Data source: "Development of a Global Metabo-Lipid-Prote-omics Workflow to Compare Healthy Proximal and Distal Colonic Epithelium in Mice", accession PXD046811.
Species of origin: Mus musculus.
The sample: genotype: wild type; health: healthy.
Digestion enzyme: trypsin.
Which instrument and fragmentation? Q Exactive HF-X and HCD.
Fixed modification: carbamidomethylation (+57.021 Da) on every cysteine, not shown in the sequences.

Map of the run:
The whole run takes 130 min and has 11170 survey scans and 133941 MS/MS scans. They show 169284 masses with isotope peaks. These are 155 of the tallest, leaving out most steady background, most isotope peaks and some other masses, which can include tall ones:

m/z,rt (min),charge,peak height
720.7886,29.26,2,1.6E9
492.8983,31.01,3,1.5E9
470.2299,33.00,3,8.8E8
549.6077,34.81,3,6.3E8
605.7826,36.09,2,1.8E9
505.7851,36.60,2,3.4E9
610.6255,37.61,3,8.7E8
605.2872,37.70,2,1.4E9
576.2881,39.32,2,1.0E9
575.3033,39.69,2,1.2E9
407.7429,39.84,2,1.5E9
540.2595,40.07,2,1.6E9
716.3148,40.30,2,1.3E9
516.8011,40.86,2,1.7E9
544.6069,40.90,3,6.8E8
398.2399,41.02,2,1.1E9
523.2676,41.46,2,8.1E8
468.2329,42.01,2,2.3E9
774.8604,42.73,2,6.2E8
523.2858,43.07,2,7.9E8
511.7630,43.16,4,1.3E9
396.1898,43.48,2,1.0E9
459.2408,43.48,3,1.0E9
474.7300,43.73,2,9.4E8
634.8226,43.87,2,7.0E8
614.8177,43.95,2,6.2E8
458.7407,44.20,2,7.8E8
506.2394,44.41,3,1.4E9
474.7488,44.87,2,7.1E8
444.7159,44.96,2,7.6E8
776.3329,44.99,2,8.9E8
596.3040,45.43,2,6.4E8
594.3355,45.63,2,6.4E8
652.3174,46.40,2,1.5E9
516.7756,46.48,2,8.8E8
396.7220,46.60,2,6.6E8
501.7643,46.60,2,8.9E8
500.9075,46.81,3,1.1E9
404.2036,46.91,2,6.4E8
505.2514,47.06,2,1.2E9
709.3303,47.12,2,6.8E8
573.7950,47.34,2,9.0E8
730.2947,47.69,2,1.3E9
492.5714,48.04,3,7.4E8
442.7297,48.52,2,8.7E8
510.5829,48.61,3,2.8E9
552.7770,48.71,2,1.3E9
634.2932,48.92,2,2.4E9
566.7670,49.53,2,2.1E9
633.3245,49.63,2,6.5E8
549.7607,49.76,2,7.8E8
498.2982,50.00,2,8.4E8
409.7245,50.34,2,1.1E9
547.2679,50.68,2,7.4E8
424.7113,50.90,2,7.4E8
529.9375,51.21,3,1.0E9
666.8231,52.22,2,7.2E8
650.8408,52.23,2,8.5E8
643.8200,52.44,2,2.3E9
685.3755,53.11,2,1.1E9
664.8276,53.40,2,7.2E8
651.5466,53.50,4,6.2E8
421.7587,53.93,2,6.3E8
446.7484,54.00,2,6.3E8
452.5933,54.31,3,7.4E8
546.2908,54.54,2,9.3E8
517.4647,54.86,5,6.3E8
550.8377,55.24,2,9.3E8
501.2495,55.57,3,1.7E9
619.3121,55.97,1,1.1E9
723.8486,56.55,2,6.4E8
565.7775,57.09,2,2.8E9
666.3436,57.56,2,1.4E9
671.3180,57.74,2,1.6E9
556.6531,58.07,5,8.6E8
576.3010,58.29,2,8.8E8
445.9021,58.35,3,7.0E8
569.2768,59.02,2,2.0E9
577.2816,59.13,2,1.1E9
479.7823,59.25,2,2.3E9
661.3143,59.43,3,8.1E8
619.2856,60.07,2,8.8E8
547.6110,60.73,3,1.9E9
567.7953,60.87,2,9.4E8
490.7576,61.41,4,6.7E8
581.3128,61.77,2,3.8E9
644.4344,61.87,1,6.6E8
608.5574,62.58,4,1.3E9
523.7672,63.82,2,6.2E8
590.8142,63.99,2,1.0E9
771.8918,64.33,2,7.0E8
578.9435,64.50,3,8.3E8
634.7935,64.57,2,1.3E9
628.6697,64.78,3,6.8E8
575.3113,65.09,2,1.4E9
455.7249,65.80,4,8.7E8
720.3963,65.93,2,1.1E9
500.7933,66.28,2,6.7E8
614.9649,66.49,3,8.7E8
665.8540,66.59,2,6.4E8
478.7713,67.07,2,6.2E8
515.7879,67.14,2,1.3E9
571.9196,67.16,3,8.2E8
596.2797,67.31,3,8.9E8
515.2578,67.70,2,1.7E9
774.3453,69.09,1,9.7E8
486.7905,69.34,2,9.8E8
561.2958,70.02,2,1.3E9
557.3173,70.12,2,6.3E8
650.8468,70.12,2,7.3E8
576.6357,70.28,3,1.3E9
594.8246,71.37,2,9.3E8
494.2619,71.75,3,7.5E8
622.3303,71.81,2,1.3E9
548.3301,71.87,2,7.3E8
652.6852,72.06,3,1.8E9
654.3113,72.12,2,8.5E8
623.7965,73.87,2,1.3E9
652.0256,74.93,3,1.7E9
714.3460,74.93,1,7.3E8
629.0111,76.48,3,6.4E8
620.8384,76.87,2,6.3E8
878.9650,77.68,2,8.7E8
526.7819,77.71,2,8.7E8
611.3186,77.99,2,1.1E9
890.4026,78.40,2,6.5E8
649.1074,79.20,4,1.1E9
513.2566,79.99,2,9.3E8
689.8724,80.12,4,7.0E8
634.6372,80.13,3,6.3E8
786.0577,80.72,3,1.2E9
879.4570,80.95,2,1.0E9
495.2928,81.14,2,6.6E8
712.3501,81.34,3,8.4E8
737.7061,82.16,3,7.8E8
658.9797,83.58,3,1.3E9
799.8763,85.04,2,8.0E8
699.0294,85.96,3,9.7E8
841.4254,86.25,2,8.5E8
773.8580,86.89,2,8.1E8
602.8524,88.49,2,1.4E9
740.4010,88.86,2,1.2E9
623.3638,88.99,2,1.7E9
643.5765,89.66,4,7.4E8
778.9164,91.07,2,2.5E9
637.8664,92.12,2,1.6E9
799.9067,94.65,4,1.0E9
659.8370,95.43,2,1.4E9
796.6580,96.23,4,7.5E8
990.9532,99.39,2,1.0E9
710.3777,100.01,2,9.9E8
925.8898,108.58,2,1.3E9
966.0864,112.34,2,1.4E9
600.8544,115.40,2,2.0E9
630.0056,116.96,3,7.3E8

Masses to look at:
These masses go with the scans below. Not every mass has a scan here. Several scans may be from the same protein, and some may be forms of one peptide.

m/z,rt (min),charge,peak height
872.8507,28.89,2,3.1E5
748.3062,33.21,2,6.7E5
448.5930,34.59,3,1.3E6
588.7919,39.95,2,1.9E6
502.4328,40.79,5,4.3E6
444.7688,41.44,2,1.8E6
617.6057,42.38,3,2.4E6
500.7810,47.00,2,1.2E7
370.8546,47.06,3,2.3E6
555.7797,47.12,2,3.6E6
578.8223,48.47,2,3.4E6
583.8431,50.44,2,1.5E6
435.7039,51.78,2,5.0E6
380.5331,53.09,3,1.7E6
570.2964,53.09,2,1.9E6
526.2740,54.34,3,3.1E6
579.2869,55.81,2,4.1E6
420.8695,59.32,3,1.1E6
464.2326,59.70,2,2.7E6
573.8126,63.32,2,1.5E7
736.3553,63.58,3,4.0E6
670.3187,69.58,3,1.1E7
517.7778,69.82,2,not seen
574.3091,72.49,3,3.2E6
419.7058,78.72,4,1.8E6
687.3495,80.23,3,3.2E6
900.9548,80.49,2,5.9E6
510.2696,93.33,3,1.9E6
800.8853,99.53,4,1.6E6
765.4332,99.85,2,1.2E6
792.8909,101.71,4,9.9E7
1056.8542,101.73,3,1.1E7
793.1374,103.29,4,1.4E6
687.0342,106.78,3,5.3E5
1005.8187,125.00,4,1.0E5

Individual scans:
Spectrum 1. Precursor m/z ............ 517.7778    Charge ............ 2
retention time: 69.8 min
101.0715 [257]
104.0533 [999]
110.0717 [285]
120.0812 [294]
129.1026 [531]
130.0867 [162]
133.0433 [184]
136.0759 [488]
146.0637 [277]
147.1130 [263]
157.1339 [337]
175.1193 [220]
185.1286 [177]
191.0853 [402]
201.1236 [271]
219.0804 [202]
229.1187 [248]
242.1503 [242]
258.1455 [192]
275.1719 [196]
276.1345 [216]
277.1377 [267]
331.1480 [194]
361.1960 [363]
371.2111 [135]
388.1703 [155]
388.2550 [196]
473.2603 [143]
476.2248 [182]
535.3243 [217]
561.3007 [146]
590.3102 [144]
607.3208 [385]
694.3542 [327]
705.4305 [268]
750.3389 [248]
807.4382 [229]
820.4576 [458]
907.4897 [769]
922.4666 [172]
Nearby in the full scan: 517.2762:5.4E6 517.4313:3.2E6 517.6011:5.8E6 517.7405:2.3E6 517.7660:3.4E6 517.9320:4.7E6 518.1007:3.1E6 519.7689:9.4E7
Possible identities:
#1 KM(ox)AYHLQK [95%]
Peak assignments: {"101.0715": "imm(Q)", "104.0533": "imm(M)", "110.0717": "imm(H)", "129.1026": "y1-H2O", "130.0867": "y1-NH3", "136.0759": "imm(Y)", "147.1130": "y1", "258.1455": "y2-NH3", "275.1719": "y2", "276.1345": "b2", "388.2550": "y3"}

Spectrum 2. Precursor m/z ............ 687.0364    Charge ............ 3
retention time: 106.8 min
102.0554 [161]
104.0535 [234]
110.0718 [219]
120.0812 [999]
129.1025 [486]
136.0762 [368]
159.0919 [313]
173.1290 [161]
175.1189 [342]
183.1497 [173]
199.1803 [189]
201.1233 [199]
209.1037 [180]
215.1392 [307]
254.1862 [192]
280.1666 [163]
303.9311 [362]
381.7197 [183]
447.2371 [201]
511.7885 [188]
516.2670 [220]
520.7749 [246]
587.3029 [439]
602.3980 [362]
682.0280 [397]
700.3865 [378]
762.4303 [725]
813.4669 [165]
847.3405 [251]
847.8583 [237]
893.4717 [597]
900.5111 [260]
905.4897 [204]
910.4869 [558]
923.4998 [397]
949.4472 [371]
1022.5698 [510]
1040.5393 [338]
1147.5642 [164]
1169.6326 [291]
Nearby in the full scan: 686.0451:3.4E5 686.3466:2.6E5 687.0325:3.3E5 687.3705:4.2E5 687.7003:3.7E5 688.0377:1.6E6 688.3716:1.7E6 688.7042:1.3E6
Possible identities:
#1 KMDEQGFLPISLIAGFHR [90%]
Peak assignments: {"102.0554": "imm(E)", "104.0535": "imm(M)", "110.0718": "imm(H)", "120.0812": "imm(F)", "175.1189": "y1", "516.2670": "y4", "587.3029": "y5", "700.3865": "y6", "813.4669": "y7", "900.5111": "y8", "949.4472": "b8"}

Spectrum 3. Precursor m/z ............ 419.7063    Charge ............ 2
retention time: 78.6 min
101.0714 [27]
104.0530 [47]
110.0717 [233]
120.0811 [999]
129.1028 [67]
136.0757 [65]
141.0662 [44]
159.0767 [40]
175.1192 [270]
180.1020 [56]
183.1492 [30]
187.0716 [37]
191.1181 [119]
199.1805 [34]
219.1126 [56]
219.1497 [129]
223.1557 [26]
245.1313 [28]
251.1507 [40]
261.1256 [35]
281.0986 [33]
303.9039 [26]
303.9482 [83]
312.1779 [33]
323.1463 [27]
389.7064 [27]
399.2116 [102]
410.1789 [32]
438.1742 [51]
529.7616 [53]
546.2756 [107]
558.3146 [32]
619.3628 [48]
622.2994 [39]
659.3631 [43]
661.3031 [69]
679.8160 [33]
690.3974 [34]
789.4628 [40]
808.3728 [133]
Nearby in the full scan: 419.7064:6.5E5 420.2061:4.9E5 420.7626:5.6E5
Possible identities: no reliable match

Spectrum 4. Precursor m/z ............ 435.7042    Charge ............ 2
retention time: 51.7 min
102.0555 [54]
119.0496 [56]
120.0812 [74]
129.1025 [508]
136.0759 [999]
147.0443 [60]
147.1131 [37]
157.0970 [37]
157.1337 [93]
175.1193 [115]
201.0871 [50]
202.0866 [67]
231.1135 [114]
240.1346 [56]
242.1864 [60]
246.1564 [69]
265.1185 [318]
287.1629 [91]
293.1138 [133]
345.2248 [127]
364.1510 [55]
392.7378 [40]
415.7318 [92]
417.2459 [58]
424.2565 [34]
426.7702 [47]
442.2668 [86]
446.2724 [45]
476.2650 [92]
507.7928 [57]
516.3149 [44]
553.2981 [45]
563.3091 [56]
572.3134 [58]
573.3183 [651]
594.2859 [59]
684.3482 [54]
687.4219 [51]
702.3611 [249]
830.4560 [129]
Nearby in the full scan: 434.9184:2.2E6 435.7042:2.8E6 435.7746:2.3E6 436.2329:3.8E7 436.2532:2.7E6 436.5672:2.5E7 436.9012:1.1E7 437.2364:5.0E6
Possible identities:
#1 EFDANFK [90%]
Peak assignments: {"102.0555": "a1", "120.0812": "imm(F)", "129.1025": "y1-H2O", "147.1131": "y1", "240.1346": "y4++", "364.1510": "a3", "594.2859": "y5"}

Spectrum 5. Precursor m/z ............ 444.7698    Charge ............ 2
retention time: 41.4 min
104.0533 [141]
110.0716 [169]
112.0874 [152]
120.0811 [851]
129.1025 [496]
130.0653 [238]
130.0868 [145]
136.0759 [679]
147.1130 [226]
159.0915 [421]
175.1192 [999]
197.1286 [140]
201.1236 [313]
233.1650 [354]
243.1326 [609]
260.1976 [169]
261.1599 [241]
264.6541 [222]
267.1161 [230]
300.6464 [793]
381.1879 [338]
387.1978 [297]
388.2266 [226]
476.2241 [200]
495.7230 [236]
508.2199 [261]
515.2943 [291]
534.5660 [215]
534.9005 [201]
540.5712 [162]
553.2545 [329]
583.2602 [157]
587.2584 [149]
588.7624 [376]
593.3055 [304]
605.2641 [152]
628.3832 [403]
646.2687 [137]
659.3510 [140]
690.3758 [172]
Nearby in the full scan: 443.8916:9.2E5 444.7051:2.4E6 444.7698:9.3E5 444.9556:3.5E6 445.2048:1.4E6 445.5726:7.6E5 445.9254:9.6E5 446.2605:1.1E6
Possible identities:
#1 IFIKPDR [99%]
Peak assignments: {"112.0874": "imm(R-NH3)", "120.0811": "imm(F)", "175.1192": "y1", "233.1650": "a2", "261.1599": "b2", "387.1978": "y3", "388.2266": "y6++", "515.2943": "y4", "628.3832": "y5"}

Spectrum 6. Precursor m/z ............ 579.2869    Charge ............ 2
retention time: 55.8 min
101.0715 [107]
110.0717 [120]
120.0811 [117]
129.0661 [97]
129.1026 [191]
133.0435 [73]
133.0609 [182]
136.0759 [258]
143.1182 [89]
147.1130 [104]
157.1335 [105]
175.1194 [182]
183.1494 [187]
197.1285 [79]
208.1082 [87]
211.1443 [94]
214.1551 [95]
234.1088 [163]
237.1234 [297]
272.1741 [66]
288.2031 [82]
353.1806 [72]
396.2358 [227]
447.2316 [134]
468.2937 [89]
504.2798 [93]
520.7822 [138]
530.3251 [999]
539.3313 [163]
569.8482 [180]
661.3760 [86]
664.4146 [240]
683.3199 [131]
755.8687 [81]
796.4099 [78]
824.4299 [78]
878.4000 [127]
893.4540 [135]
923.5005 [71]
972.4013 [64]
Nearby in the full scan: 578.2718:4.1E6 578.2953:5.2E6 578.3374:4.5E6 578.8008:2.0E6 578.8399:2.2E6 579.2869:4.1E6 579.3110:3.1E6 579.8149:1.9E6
Possible identities:
#1 TYPLYMNQK [99%]
Peak assignments: {"101.0715": "imm(Q)", "129.1026": "y1-H2O", "136.0759": "imm(Y)", "147.1130": "y1", "237.1234": "a2", "447.2316": "y7++", "683.3199": "y5", "796.4099": "y6", "893.4540": "y7"}

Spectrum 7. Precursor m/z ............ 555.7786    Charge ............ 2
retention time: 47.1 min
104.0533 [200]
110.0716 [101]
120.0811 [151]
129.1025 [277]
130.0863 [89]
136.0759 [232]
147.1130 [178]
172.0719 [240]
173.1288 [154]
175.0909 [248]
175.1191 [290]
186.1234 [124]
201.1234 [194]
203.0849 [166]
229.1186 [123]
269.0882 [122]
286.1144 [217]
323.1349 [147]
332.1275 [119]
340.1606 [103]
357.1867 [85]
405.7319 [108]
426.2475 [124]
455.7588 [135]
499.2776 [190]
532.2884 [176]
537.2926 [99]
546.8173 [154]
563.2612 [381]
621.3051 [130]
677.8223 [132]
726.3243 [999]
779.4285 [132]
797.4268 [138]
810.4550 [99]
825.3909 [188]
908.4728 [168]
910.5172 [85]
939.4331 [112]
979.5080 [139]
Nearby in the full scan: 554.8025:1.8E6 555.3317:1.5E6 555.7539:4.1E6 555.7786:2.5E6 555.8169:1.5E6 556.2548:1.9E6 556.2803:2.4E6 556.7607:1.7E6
Possible identities:
#1 MAEIEKFDK [99%]
Peak assignments: {"104.0533": "imm(M)", "120.0811": "imm(F)", "129.1025": "y1-H2O", "130.0863": "y1-NH3", "147.1130": "y1", "175.0909": "a2", "203.0849": "b2", "332.1275": "b3", "779.4285": "y6", "908.4728": "y7", "979.5080": "y8"}

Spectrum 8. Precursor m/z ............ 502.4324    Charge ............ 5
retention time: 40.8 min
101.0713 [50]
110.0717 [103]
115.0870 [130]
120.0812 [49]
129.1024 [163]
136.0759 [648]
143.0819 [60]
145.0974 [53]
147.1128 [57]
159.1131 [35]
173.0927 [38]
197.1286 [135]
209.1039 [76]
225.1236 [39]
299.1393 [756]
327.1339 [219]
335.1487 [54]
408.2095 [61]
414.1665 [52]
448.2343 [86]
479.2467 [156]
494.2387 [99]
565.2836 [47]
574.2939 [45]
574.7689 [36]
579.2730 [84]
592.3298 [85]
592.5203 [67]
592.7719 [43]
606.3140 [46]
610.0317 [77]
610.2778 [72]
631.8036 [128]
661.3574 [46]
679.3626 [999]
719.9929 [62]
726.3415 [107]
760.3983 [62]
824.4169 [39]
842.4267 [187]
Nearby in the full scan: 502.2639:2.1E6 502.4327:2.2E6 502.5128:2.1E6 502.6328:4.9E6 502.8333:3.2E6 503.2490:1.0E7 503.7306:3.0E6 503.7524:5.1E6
Possible identities:
#1 AAAHHYGAQCDKTNKEFMLCR [90%]
Peak assignments: {"101.0713": "imm(Q)", "110.0717": "imm(H)", "115.0870": "a2", "120.0812": "imm(F)", "136.0759": "imm(Y)", "143.0819": "b2", "335.1487": "y2", "448.2343": "y3", "579.2730": "y4", "719.9929": "y17+++", "726.3415": "y5"}
Probably co-isolated: YYSIASSSK, 2+, precursor 503.25. Ions: y1 147.1128, b2 327.1339, y4 408.2095, b3 414.1665, y5 479.2467, y6 592.3298, y7 679.3626, y8 842.4267

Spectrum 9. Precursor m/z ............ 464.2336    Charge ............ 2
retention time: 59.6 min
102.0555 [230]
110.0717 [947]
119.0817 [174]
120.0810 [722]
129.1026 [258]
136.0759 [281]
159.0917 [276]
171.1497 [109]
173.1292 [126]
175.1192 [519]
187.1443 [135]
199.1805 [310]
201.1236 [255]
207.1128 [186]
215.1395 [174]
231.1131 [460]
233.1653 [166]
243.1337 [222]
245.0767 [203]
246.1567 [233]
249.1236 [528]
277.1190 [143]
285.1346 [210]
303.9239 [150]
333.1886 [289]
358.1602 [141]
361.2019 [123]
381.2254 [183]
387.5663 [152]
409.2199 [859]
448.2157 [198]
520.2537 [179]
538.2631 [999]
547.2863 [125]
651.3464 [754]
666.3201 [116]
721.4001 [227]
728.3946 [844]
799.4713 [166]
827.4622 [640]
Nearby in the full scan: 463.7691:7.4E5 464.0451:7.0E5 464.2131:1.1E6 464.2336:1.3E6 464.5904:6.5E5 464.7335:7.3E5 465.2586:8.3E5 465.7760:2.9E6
Possible identities:
#1 EFLEYAR [99%]
Peak assignments: {"102.0555": "a1", "120.0810": "imm(F)", "136.0759": "imm(Y)", "175.1192": "y1", "215.1395": "int LE-CO", "243.1337": "int LE", "246.1567": "y2", "249.1236": "a2", "277.1190": "b2", "409.2199": "y3", "520.2537": "y4-H2O", "538.2631": "y4", "651.3464": "y5"}

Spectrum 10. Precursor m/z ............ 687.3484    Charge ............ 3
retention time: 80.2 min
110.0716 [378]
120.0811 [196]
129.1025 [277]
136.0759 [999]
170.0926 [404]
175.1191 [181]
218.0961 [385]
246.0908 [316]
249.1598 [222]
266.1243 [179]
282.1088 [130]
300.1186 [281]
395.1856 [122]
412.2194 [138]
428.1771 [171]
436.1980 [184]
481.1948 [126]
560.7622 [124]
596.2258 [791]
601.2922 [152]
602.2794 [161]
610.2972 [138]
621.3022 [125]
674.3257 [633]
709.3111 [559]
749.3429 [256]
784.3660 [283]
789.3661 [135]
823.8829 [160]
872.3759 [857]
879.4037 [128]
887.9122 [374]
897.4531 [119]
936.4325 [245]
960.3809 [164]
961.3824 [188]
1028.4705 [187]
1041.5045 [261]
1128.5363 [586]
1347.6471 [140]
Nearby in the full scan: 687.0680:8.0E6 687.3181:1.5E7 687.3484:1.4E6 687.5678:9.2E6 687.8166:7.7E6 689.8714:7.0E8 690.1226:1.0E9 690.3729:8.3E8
Possible identities:
#1 MKINVTGIPDELSEEQTR [60%]
Peak assignments: {"175.1191": "y1", "602.2794": "y10++", "749.3429": "y6"}
Probably co-isolated: HQGSELHFPSVQPSDAGVYICTCR, 4+, precursor 687.07. Ions: b2 266.1243, y3 436.1980, y4 596.2258, y5 709.3111, b7 789.3661, y6 872.3759, b8 936.4325, y8 1028.4705, b12 1347.6471

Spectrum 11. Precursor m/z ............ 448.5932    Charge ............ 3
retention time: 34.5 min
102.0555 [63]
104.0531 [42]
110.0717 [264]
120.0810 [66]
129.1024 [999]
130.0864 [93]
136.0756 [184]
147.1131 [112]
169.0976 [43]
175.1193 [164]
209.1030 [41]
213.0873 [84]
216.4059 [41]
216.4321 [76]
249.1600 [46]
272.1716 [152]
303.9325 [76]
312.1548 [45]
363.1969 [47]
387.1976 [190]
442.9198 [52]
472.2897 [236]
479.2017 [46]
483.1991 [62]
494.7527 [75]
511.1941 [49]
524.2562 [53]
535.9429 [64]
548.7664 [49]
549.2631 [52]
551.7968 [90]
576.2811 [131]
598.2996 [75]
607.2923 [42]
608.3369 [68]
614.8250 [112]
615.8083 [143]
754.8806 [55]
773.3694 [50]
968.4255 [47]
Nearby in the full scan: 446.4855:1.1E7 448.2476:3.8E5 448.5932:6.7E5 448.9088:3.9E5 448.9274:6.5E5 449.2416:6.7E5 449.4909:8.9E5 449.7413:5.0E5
Possible identities:
#1 KLGDAASTKPSIR [90%]
Peak assignments: {"175.1193": "y1", "442.9198": "parent-NH3+++", "472.2897": "y4", "551.7968": "y11++", "608.3369": "y12++"}

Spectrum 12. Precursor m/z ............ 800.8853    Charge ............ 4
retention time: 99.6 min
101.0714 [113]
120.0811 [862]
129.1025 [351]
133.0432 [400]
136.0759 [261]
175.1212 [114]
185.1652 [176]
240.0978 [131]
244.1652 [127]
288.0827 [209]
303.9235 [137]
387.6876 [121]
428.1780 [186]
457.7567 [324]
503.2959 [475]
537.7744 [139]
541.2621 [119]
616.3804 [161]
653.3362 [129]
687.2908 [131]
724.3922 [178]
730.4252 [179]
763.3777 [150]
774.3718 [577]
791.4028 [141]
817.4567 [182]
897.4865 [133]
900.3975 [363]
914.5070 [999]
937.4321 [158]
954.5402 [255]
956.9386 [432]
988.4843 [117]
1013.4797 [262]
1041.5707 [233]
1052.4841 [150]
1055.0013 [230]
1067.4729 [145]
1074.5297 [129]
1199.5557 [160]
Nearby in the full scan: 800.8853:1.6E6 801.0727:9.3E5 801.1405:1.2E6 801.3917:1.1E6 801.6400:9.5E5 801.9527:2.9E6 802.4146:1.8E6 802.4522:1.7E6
Possible identities:
#1 SKNYEFMW(diox)NPHLGYILTCPSNLGTGLR [30%]
Peak assignments: {"120.0811": "imm(F)", "133.0432": "imm(C(cam))", "136.0759": "imm(Y)", "175.1212": "y1", "457.7567": "y9++", "503.2959": "y5", "537.7744": "y10++", "616.3804": "y6", "730.4252": "y7", "817.4567": "y8", "897.4865": "y9-NH3", "900.3975": "b7", "914.5070": "y9", "956.9386": "b15++", "1013.4797": "b16++", "1055.0013": "b17-H2O++", "1074.5297": "y10"}

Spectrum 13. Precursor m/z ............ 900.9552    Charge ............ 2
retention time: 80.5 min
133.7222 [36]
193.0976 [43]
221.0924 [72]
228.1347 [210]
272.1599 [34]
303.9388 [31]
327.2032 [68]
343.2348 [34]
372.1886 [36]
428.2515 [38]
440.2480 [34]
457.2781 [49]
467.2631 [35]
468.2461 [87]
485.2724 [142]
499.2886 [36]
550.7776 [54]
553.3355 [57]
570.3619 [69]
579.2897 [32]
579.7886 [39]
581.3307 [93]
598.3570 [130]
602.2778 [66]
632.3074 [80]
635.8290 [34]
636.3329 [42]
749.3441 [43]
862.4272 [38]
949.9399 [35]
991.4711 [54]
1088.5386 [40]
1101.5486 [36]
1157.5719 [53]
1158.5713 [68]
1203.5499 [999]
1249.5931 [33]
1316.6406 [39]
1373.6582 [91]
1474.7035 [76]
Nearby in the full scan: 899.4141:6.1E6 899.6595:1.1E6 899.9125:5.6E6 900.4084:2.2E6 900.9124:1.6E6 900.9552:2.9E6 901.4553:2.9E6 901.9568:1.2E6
Possible identities:
#1 INVTGIPDELSEEQTR [99%]
Peak assignments: {"228.1347": "b2", "272.1599": "int TGI", "327.2032": "b3", "372.1886": "int NVTG", "428.2515": "b4", "457.2781": "a5", "467.2631": "b5-H2O", "468.2461": "b5-NH3", "485.2724": "b5", "570.3619": "a6", "581.3307": "b6-NH3", "598.3570": "b6", "602.2778": "y10++", "749.3441": "y6", "862.4272": "y7", "991.4711": "y8", "1203.5499": "y10", "1316.6406": "y11", "1373.6582": "y12", "1474.7035": "y13"}

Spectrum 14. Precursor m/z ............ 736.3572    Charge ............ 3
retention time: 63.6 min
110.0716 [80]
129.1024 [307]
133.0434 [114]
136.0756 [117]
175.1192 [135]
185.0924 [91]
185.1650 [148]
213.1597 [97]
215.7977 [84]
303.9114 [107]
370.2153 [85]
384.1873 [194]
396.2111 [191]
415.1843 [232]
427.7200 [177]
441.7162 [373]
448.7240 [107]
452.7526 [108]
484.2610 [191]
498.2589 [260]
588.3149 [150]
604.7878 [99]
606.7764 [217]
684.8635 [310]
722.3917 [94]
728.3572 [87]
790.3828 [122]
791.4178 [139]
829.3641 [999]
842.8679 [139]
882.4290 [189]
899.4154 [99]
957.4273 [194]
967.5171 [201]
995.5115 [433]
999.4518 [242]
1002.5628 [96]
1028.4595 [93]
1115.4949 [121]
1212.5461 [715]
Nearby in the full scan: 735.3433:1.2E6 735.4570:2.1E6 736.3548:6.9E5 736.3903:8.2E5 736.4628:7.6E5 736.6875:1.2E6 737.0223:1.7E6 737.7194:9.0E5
Possible identities:
#1 VPRPGSQCLPSAQPYCFSR [90%]
Peak assignments: {"133.0434": "imm(C(cam))", "136.0756": "imm(Y)", "175.1192": "y1", "185.0924": "int PS", "384.1873": "int PSAQ", "415.1843": "y6++", "441.7162": "b8++", "498.2589": "b9++", "606.7764": "y10++", "722.3917": "b7", "829.3641": "y6", "882.4290": "b8", "957.4273": "y7", "967.5171": "a9", "995.5115": "b9", "1028.4595": "y8", "1115.4949": "y9", "1212.5461": "y10"}

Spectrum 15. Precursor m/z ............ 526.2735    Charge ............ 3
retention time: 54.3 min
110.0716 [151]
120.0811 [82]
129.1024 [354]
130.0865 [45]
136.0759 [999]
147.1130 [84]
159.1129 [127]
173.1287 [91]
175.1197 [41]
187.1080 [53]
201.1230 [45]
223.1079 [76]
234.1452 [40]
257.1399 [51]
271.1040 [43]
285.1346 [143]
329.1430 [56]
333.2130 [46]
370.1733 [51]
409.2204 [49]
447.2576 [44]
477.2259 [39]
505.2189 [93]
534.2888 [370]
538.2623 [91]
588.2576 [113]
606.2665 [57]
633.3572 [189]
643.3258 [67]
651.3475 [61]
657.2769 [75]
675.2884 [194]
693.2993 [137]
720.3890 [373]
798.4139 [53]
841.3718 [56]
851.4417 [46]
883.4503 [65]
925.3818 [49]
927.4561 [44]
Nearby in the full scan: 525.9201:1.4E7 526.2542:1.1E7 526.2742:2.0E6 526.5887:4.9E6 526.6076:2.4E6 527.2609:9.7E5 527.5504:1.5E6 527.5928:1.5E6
Compared with scan 9, this peptide measures about 649.35 Da heavier. Shared peaks include scan 9's y1, y3, y4 and y5.
Possible identities:
#1 YKTEKEFLEYAR [99%]
Peak assignments: {"120.0811": "imm(F)", "136.0759": "imm(Y)", "175.1197": "y1", "409.2204": "y3", "538.2623": "y4", "643.3258": "y10++", "651.3475": "y5", "798.4139": "y6", "927.4561": "y7"}
Probably co-isolated: HFGYTSYSVSNSVK, 3+, precursor 525.92. Ions: y1 147.1130, b2 285.1346, y3 333.2130, y4 447.2576, b4 505.2189, y5 534.2888, b5 606.2665, y6 633.3572, b6 693.2993, y7 720.3890, y8 883.4503

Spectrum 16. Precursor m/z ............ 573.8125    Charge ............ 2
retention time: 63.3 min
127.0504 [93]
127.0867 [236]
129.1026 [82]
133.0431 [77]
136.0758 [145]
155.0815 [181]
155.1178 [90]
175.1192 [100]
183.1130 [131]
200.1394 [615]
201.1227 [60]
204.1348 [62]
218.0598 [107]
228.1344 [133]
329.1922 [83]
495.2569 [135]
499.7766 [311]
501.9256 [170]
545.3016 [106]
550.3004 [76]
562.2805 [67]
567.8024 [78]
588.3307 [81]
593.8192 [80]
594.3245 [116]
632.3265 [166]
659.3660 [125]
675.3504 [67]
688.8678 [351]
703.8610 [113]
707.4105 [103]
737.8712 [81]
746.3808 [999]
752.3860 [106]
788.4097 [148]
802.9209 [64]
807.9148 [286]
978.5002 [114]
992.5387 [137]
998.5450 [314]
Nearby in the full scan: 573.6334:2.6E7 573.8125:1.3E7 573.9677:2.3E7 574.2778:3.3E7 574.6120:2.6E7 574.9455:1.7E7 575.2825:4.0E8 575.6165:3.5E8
Possible identities:
#1 GPN(deam)GLLVYQGK [98%]
Peak assignments: {"127.0867": "a2", "129.1026": "y1-H2O", "136.0758": "imm(Y)", "155.0815": "b2", "204.1348": "y2", "495.2569": "y4", "545.3016": "y10++", "594.3245": "y5", "707.4105": "y6", "992.5387": "y9"}

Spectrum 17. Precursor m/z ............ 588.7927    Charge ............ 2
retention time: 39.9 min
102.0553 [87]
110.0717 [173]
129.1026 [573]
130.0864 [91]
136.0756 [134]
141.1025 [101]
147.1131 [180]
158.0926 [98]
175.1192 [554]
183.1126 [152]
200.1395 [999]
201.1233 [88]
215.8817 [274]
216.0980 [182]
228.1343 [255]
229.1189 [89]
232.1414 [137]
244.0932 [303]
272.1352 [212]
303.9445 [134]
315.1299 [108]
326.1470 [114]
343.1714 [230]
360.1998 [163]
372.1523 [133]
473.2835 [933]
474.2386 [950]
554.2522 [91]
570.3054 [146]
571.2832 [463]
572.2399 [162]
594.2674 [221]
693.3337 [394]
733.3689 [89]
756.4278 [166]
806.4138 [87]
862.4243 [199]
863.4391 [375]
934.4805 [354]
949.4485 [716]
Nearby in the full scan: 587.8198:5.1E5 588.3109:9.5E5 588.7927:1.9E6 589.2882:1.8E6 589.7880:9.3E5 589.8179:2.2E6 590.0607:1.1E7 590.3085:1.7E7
Possible identities:
#1 NLSENEETIK [90%]
Peak assignments: {"102.0553": "imm(E)", "129.1026": "y1-H2O", "130.0864": "y1-NH3", "147.1131": "y1", "200.1395": "a2", "228.1343": "b2", "733.3689": "y6", "862.4243": "y7", "949.4485": "y8"}
Probably co-isolated: NEAGIVSCTAR, 2+, precursor 589.29. Ions: y1 175.1192, b2 244.0932, b3 315.1299, b4 372.1523, y5 594.2674, y6 693.3337, y8 863.4391, y9 934.4805

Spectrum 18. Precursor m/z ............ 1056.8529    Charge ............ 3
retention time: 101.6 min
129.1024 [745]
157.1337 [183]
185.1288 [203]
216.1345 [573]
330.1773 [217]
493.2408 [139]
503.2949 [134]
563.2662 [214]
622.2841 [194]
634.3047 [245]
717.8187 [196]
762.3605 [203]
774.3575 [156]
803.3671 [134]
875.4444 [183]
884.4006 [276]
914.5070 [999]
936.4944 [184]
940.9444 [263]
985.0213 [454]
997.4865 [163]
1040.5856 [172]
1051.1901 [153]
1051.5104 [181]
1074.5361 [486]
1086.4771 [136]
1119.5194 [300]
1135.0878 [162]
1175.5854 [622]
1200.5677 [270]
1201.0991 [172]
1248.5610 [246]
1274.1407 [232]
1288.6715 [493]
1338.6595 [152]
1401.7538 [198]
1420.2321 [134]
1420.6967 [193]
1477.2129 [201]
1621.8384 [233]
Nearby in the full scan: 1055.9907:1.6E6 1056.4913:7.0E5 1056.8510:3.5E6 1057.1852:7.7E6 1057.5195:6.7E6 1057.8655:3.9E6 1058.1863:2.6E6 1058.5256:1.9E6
Possible identities:
#1 SKNYEFMWNPHLGYILTCPSNLGTGLR [99%]
Peak assignments: {"216.1345": "b2", "330.1773": "b3", "493.2408": "b4", "503.2949": "y5", "622.2841": "b5", "717.8187": "b11++", "774.3575": "b12++", "884.4006": "b14++", "914.5070": "y9", "936.4944": "y17++", "940.9444": "b15++", "985.0213": "y18++", "997.4865": "b16++", "1074.5361": "y10", "1086.4771": "b8", "1119.5194": "b18-NH3++", "1135.0878": "y20++", "1175.5854": "y11", "1274.1407": "y22++", "1288.6715": "y12", "1338.6595": "y23++", "1401.7538": "y13", "1477.2129": "y25++", "1621.8384": "y15"}
Probably co-isolated: ALETQMEEM(ox)KTQLEELEDELQATEDAK, 3+, precursor 1056.82. Ions: b2 185.1288, y5 563.2662, y6 634.3047, y7 762.3605, b7 803.3671, y8 875.4444, y11 1248.5610

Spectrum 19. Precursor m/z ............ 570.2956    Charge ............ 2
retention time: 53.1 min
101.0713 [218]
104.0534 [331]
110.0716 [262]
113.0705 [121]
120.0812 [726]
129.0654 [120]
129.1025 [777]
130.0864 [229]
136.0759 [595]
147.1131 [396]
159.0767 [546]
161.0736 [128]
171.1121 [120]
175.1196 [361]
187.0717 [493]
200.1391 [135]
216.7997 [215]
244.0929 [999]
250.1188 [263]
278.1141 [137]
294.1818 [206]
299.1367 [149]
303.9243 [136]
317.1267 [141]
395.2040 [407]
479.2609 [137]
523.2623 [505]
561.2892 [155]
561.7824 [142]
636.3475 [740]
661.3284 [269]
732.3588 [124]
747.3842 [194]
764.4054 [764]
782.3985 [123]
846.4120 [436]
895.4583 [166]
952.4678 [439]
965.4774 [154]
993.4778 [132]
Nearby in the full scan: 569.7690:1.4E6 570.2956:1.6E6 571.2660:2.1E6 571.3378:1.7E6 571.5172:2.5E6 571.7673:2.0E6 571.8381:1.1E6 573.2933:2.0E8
Possible identities:
#1 IREFDANFK [99%]
Peak assignments: {"120.0812": "imm(F)", "129.1025": "y1-H2O", "130.0864": "y1-NH3", "147.1131": "y1", "294.1818": "y2", "479.2609": "y4", "561.2892": "parent-H2O++", "561.7824": "parent-NH3++", "661.3284": "b5", "732.3588": "b6", "846.4120": "b7", "965.4774": "a8", "993.4778": "b8"}
Probably co-isolated: DAGMQLQGYR, 2+, precursor 569.77. Ions: y1 175.1196, b2 187.0717, b3 244.0929, y3 395.2040, y4 523.2623, y5 636.3475, y6 764.4054, y8 952.4678

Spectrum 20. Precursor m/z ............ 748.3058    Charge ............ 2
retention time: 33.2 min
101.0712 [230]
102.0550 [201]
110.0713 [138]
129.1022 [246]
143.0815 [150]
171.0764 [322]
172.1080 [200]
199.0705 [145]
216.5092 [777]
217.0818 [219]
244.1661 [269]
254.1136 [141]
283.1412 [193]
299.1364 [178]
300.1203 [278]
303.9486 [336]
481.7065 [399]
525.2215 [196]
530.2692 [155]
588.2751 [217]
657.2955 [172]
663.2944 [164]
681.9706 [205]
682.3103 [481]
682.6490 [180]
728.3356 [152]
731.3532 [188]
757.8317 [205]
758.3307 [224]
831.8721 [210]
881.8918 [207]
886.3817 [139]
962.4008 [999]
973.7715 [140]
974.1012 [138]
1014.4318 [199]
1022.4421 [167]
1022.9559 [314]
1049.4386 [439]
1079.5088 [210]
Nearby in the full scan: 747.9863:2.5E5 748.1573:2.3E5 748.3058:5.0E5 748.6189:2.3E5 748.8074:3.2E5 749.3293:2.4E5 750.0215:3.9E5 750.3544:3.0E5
Possible identities:
#1 ETSESPMCESNPK [85%]
Peak assignments: {"102.0550": "a1", "129.1022": "y1-H2O", "244.1661": "y2", "299.1364": "int SNP", "300.1203": "b3-H2O", "481.7065": "y8++", "525.2215": "y9++", "962.4008": "y8", "1049.4386": "y9"}

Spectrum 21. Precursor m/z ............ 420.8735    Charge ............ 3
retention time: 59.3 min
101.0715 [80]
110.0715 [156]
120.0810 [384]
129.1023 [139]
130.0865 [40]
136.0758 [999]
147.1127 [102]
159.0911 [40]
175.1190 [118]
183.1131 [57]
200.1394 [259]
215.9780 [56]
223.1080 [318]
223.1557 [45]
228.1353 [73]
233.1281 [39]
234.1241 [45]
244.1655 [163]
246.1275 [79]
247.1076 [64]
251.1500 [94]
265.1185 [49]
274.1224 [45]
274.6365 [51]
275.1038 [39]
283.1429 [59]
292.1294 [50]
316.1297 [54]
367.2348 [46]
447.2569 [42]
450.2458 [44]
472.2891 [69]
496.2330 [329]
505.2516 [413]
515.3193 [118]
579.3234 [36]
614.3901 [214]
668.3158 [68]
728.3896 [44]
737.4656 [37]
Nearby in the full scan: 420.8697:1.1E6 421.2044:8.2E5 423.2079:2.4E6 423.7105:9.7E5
Possible identities:
#1 HLMNPYGSWR [90%]
Peak assignments: {"110.0715": "imm(H)", "136.0758": "imm(Y)", "159.0911": "imm(W)", "175.1190": "y1", "223.1557": "a2", "251.1500": "b2", "496.2330": "b4", "505.2516": "y4", "668.3158": "y5"}

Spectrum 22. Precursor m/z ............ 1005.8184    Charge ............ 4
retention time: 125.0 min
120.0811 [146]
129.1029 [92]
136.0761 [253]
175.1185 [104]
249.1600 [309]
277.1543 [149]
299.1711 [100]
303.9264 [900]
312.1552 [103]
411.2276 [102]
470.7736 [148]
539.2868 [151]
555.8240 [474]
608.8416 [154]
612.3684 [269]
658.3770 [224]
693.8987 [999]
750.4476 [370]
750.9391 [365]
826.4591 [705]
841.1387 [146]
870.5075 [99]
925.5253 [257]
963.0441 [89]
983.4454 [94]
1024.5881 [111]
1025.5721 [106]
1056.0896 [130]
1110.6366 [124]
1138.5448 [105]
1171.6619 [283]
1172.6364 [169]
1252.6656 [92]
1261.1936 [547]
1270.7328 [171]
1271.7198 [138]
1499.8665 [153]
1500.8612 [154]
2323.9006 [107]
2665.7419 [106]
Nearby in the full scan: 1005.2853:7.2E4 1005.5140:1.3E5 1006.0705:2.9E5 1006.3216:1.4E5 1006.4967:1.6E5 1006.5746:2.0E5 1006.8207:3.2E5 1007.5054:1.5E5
Possible identities:
#1 YLPGHKLPPNVVAIPDVVQAATGADILVFVVPHQFIGK [90%]
Peak assignments: {"120.0811": "imm(F)", "129.1029": "y1-H2O", "136.0761": "imm(Y)", "249.1600": "a2", "277.1543": "b2", "299.1711": "int VQA", "312.1552": "int PDV", "608.8416": "b11++", "658.3770": "b12++", "693.8987": "b13++", "750.4476": "b14++", "826.4591": "y7", "841.1387": "y24+++", "870.5075": "y16++", "925.5253": "y8", "1024.5881": "y9", "1056.0896": "y20++", "1171.6619": "y10", "1252.6656": "y24-NH3++", "1261.1936": "y24++", "1270.7328": "y11", "1499.8665": "b14", "1500.8612": "y29-NH3++"}

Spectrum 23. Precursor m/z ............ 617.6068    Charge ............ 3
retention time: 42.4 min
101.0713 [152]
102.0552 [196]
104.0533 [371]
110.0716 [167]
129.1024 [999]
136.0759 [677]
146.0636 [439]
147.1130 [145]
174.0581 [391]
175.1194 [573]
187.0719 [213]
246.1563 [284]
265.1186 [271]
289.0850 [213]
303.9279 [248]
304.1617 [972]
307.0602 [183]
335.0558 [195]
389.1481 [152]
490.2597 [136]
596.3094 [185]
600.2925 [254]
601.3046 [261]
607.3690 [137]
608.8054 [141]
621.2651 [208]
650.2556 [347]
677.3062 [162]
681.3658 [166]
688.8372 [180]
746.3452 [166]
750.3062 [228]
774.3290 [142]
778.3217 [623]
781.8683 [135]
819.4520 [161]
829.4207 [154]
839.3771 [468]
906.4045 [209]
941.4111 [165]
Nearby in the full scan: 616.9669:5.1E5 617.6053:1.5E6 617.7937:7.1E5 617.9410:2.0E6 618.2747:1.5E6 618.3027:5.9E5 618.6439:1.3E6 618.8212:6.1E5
Possible identities:
#1 (ac)-MDADKDNIKQACDER [99%]
Peak assignments: {"101.0713": "imm(Q)", "102.0552": "imm(E)", "104.0533": "imm(M)", "146.0636": "a1", "174.0581": "b1", "175.1194": "y1", "187.0719": "int DA", "289.0850": "b2", "304.1617": "y2", "650.2556": "y5", "688.8372": "y11++", "746.3452": "y12++", "774.3290": "b13++", "778.3217": "y6", "781.8683": "y13++", "839.3771": "y14++", "906.4045": "y7"}

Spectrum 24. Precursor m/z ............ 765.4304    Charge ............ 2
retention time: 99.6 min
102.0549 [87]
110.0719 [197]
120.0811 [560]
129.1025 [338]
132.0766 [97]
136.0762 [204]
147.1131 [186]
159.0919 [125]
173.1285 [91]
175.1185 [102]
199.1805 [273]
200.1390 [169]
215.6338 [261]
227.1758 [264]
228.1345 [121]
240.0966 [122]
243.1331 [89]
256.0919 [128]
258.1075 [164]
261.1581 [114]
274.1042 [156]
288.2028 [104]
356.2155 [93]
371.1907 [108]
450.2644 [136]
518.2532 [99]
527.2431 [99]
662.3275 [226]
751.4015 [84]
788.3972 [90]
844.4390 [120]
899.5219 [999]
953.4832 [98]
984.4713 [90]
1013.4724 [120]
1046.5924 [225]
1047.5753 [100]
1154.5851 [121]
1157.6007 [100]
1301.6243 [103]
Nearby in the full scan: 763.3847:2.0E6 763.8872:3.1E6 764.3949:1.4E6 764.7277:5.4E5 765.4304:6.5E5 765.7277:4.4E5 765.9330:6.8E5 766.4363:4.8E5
Possible identities:
#1 ILEQFPGGSIDLLK [90%]
Peak assignments: {"102.0549": "imm(E)", "120.0811": "imm(F)", "129.1025": "y1-H2O", "147.1131": "y1", "199.1805": "a2", "227.1758": "b2", "240.0966": "int EQ-H2O", "243.1331": "int LE", "258.1075": "int EQ", "356.2155": "b3", "371.1907": "int LEQ", "450.2644": "y9++", "527.2431": "int PGGSID", "899.5219": "y9", "1046.5924": "y10"}

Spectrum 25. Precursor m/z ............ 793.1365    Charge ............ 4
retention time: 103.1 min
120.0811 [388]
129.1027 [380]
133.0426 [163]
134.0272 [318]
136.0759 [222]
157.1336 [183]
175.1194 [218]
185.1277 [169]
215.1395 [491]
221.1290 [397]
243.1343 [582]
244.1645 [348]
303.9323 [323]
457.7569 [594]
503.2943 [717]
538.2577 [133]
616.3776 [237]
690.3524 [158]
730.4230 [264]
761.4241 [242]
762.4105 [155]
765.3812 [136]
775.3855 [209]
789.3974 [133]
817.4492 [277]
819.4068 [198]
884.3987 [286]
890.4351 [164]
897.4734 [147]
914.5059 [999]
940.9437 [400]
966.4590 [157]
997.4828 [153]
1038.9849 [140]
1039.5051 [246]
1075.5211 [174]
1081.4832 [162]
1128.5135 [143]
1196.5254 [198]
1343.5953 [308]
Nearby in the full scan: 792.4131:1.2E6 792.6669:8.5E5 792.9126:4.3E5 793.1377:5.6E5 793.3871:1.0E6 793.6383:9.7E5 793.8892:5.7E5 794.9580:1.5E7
Possible identities:
#1 SKNYEFMWNPHLGYILTCPSNLGTGLR selected as M+1 [60%]
Peak assignments: {"120.0811": "imm(F)", "133.0426": "imm(C(cam))", "136.0759": "imm(Y)", "175.1194": "y1", "215.1395": "int LT", "457.7569": "y9++", "503.2943": "y5", "616.3776": "y6", "730.4230": "y7", "817.4492": "y8", "884.3987": "b14++", "897.4734": "y9-NH3", "914.5059": "y9", "940.9437": "b15++", "997.4828": "b16++", "1039.5051": "b17-NH3++"}

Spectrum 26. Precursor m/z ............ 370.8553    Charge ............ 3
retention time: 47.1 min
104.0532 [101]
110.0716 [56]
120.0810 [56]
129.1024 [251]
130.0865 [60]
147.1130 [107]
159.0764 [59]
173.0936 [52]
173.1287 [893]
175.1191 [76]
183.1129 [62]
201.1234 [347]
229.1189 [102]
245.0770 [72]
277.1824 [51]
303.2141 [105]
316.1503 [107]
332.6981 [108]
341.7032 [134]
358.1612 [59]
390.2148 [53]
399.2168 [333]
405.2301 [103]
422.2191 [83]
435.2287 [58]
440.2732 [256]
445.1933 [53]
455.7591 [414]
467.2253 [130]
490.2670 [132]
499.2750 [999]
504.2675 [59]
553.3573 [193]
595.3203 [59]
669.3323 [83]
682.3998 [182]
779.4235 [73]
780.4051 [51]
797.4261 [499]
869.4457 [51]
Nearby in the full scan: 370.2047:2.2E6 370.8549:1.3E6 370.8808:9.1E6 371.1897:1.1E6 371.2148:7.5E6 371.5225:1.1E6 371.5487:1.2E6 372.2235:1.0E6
Possible identities:
#1 MAEIEKFDK [45%]
#2 PCARDAHRK [10%]
Peak assignments for the first candidate: {"104.0532": "imm(M)", "120.0810": "imm(F)", "129.1024": "y1-H2O", "130.0865": "y1-NH3", "147.1130": "y1", "390.2148": "y6++", "490.2670": "y8++", "779.4235": "y6"}

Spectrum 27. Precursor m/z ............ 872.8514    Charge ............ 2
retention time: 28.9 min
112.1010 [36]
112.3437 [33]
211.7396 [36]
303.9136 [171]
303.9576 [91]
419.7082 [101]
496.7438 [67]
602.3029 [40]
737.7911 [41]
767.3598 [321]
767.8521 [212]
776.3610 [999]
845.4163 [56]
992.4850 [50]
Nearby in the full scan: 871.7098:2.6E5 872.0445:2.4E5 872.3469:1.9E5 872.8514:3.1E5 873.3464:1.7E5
Possible identities: unidentified

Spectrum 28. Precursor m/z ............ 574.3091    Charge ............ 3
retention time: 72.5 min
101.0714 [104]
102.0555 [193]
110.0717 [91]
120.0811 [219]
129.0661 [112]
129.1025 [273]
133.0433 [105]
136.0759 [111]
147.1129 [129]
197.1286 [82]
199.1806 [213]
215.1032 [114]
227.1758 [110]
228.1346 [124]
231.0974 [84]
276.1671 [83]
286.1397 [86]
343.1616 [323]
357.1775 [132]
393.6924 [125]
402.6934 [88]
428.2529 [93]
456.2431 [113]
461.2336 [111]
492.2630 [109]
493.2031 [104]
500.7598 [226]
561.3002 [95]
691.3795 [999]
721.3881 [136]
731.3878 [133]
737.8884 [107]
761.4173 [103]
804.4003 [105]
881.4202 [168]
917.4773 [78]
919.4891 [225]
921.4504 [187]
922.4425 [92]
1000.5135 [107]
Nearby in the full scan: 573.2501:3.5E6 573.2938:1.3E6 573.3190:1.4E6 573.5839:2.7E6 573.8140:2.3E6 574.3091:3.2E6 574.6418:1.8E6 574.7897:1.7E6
Possible identities:
#1 KKQQDVLCFLEANK [90%]
Peak assignments: {"101.0714": "imm(Q)", "102.0555": "imm(E)", "120.0811": "imm(F)", "129.1025": "b2++", "133.0433": "imm(C(cam))", "147.1129": "y1", "461.2336": "y4", "500.7598": "b8++", "721.3881": "y6", "881.4202": "y7", "1000.5135": "b8"}
Probably co-isolated: GAVDIPAAASFK, 2+, precursor 573.81. Ions: b2 129.0661, b3 228.1346, b4 343.1616, b5 456.2431, y7 691.3795, y9 919.4891

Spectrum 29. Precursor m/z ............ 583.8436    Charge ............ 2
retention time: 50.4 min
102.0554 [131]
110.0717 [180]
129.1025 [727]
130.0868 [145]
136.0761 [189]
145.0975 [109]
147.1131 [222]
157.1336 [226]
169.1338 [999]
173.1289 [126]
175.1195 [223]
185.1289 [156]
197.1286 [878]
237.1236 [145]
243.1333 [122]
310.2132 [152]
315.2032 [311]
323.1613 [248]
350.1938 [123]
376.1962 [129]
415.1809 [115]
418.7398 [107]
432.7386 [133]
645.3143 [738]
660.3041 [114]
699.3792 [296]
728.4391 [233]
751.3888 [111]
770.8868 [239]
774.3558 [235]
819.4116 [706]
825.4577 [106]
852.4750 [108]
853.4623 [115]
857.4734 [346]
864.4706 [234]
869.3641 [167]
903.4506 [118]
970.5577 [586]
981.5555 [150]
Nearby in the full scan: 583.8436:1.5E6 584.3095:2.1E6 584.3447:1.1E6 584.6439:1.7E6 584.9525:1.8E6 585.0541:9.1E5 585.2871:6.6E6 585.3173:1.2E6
Possible identities:
#1 PVIEGDLKPAK [99%]
Peak assignments: {"102.0554": "imm(E)", "129.1025": "y1-H2O", "130.0868": "y1-NH3", "147.1131": "y1", "169.1338": "a2", "197.1286": "b2", "310.2132": "b3", "315.2032": "y3", "415.1809": "int IEGD", "857.4734": "y8", "970.5577": "y9"}

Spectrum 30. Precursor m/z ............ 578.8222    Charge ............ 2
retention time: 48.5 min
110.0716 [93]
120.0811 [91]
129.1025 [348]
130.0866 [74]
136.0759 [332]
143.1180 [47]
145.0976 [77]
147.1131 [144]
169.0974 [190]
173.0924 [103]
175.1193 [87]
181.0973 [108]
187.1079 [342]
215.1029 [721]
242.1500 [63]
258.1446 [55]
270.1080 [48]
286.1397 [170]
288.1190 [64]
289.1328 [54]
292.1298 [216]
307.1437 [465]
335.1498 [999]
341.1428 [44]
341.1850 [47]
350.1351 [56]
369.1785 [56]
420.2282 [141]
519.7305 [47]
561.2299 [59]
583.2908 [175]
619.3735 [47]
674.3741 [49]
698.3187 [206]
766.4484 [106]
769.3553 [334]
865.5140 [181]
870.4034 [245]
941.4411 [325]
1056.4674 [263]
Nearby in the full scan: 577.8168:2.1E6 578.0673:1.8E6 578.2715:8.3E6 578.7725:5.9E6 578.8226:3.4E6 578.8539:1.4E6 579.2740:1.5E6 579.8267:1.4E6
Possible identities:
#1 YQVFSAVSKK [90%]
Peak assignments: {"120.0811": "imm(F)", "129.1025": "y1-H2O", "130.0866": "y1-NH3", "136.0759": "imm(Y)", "147.1131": "y1", "292.1298": "b2", "619.3735": "y6", "766.4484": "y7", "865.5140": "y8"}
Probably co-isolated: VDATADYICK, 2+, precursor 578.27. Ions: b2 215.1029, b3 286.1397, y2 307.1437, y3 420.2282, y4 583.2908, y5 698.3187, y6 769.3553, y7 870.4034, y8 941.4411, y9 1056.4674

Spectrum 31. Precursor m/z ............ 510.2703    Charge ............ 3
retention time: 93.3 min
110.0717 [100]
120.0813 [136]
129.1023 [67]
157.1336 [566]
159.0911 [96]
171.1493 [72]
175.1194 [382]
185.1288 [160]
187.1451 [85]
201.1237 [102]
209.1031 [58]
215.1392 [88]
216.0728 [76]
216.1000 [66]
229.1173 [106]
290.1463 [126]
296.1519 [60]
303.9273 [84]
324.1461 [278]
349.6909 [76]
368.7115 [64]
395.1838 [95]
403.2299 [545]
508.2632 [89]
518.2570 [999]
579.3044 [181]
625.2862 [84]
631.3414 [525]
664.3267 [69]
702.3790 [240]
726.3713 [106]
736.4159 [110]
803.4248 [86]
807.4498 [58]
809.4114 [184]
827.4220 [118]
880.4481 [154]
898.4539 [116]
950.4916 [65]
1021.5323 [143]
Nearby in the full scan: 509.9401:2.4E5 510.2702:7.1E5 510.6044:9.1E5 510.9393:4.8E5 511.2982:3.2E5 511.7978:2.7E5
Possible identities:
#1 AIWHAFTALDLDR [99%]
Peak assignments: {"110.0717": "imm(H)", "120.0813": "imm(F)", "157.1336": "a2", "159.0911": "imm(W)", "175.1194": "y1", "185.1288": "b2", "201.1237": "int LD-CO", "209.1031": "int HA", "229.1173": "int LD", "290.1463": "y2", "296.1519": "int WH-CO", "324.1461": "int WH", "395.1838": "int WHA", "403.2299": "y3", "508.2632": "b4", "518.2570": "y4", "579.3044": "b5", "631.3414": "y5", "664.3267": "y11-NH3++", "702.3790": "y6", "726.3713": "b6", "803.4248": "y7", "809.4114": "b7-H2O", "827.4220": "b7", "880.4481": "b8-H2O", "898.4539": "b8", "950.4916": "y8", "1021.5323": "y9"}

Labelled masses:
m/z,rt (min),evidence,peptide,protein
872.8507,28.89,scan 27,not assigned,-
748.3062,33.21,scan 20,ETSESPMCESNPK,Gpatch8
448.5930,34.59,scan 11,KLGDAASTKPSIR,Ccdc85c
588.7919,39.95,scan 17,NLSENEETIK,Naip1
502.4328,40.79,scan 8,AAAHHYGAQCDKTNKEFMLCR,Ndufa8
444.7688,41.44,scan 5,IFIKPDR,Mrpl11
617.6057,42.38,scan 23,(ac)-MDADKDNIKQACDER,Nmi
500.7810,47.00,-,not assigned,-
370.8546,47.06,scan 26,MAEIEKFDK (only a guess),"Tmsb4x, if the peptide is right"
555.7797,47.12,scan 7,MAEIEKFDK,Tmsb4x
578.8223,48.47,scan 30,YQVFSAVSKK,Nmi
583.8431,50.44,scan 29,PVIEGDLKPAK,Ndufa8
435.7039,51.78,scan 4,EFDANFK,Mrpl45
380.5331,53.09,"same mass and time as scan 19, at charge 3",IREFDANFK,Mrpl45
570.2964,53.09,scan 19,IREFDANFK,Mrpl45
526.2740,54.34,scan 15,YKTEKEFLEYAR,Mrpl45
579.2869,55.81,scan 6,TYPLYMNQK,Nmi
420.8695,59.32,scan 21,HLMNPYGSWR,Mrpl45
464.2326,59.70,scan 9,EFLEYAR,Mrpl45
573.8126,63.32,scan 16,GPN(deam)GLLVYQGK,Cyb5r3
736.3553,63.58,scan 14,VPRPGSQCLPSAQPYCFSR,Espn (or a close relative)
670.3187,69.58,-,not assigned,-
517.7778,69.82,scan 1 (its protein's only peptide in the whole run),KM(ox)AYHLQK,Fsip2 (rests on one peptide)
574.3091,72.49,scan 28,KKQQDVLCFLEANK,Sh3bgrl
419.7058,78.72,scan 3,not assigned,-
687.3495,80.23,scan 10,MKINVTGIPDELSEEQTR (uncertain),"Nmi, if the peptide is right"
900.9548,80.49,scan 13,INVTGIPDELSEEQTR,Nmi
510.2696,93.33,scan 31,AIWHAFTALDLDR,Swap70
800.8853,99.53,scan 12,SKNYEFMW(diox)NPHLGYILTCPSNLGTGLR (only a guess),"Ckb, if the peptide is right"
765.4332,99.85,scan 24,ILEQFPGGSIDLLK,Echdc1
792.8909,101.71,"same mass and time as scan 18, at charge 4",SKNYEFMWNPHLGYILTCPSNLGTGLR,Ckb
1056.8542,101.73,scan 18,SKNYEFMWNPHLGYILTCPSNLGTGLR,Ckb
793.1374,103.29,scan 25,SKNYEFMWNPHLGYILTCPSNLGTGLR selected as M+1 (uncertain),"Ckb, if the peptide is right"
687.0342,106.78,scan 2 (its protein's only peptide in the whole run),KMDEQGFLPISLIAGFHR,Larp1b (rests on one peptide)
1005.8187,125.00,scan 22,YLPGHKLPPNVVAIPDVVQAATGADILVFVVPHQFIGK,Gpd1

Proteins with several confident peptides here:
- Scans 4, 9, 15, 19 and 21: 5 peptides of Large ribosomal subunit protein mL45 (Mrpl45, Q9D0Q7). These scans cover residues 50-61, 125-133 and 251-260 of its 306 residues.
- Scans 6, 13, 23 and 30: 4 peptides of N-myc-interactor (Nmi, O35309). These scans cover residues 1-15, 160-175, 222-230 and 247-256 of its 314 residues. Scan 10 may belong here too.
- Scans 8 and 29: 2 peptides of NADH dehydrogenase [ubiquinone] 1 alpha subcomplex subunit 8 (Ndufa8, Q9DCJ5). These scans cover residues 27-47 and 152-162 of its 172 residues.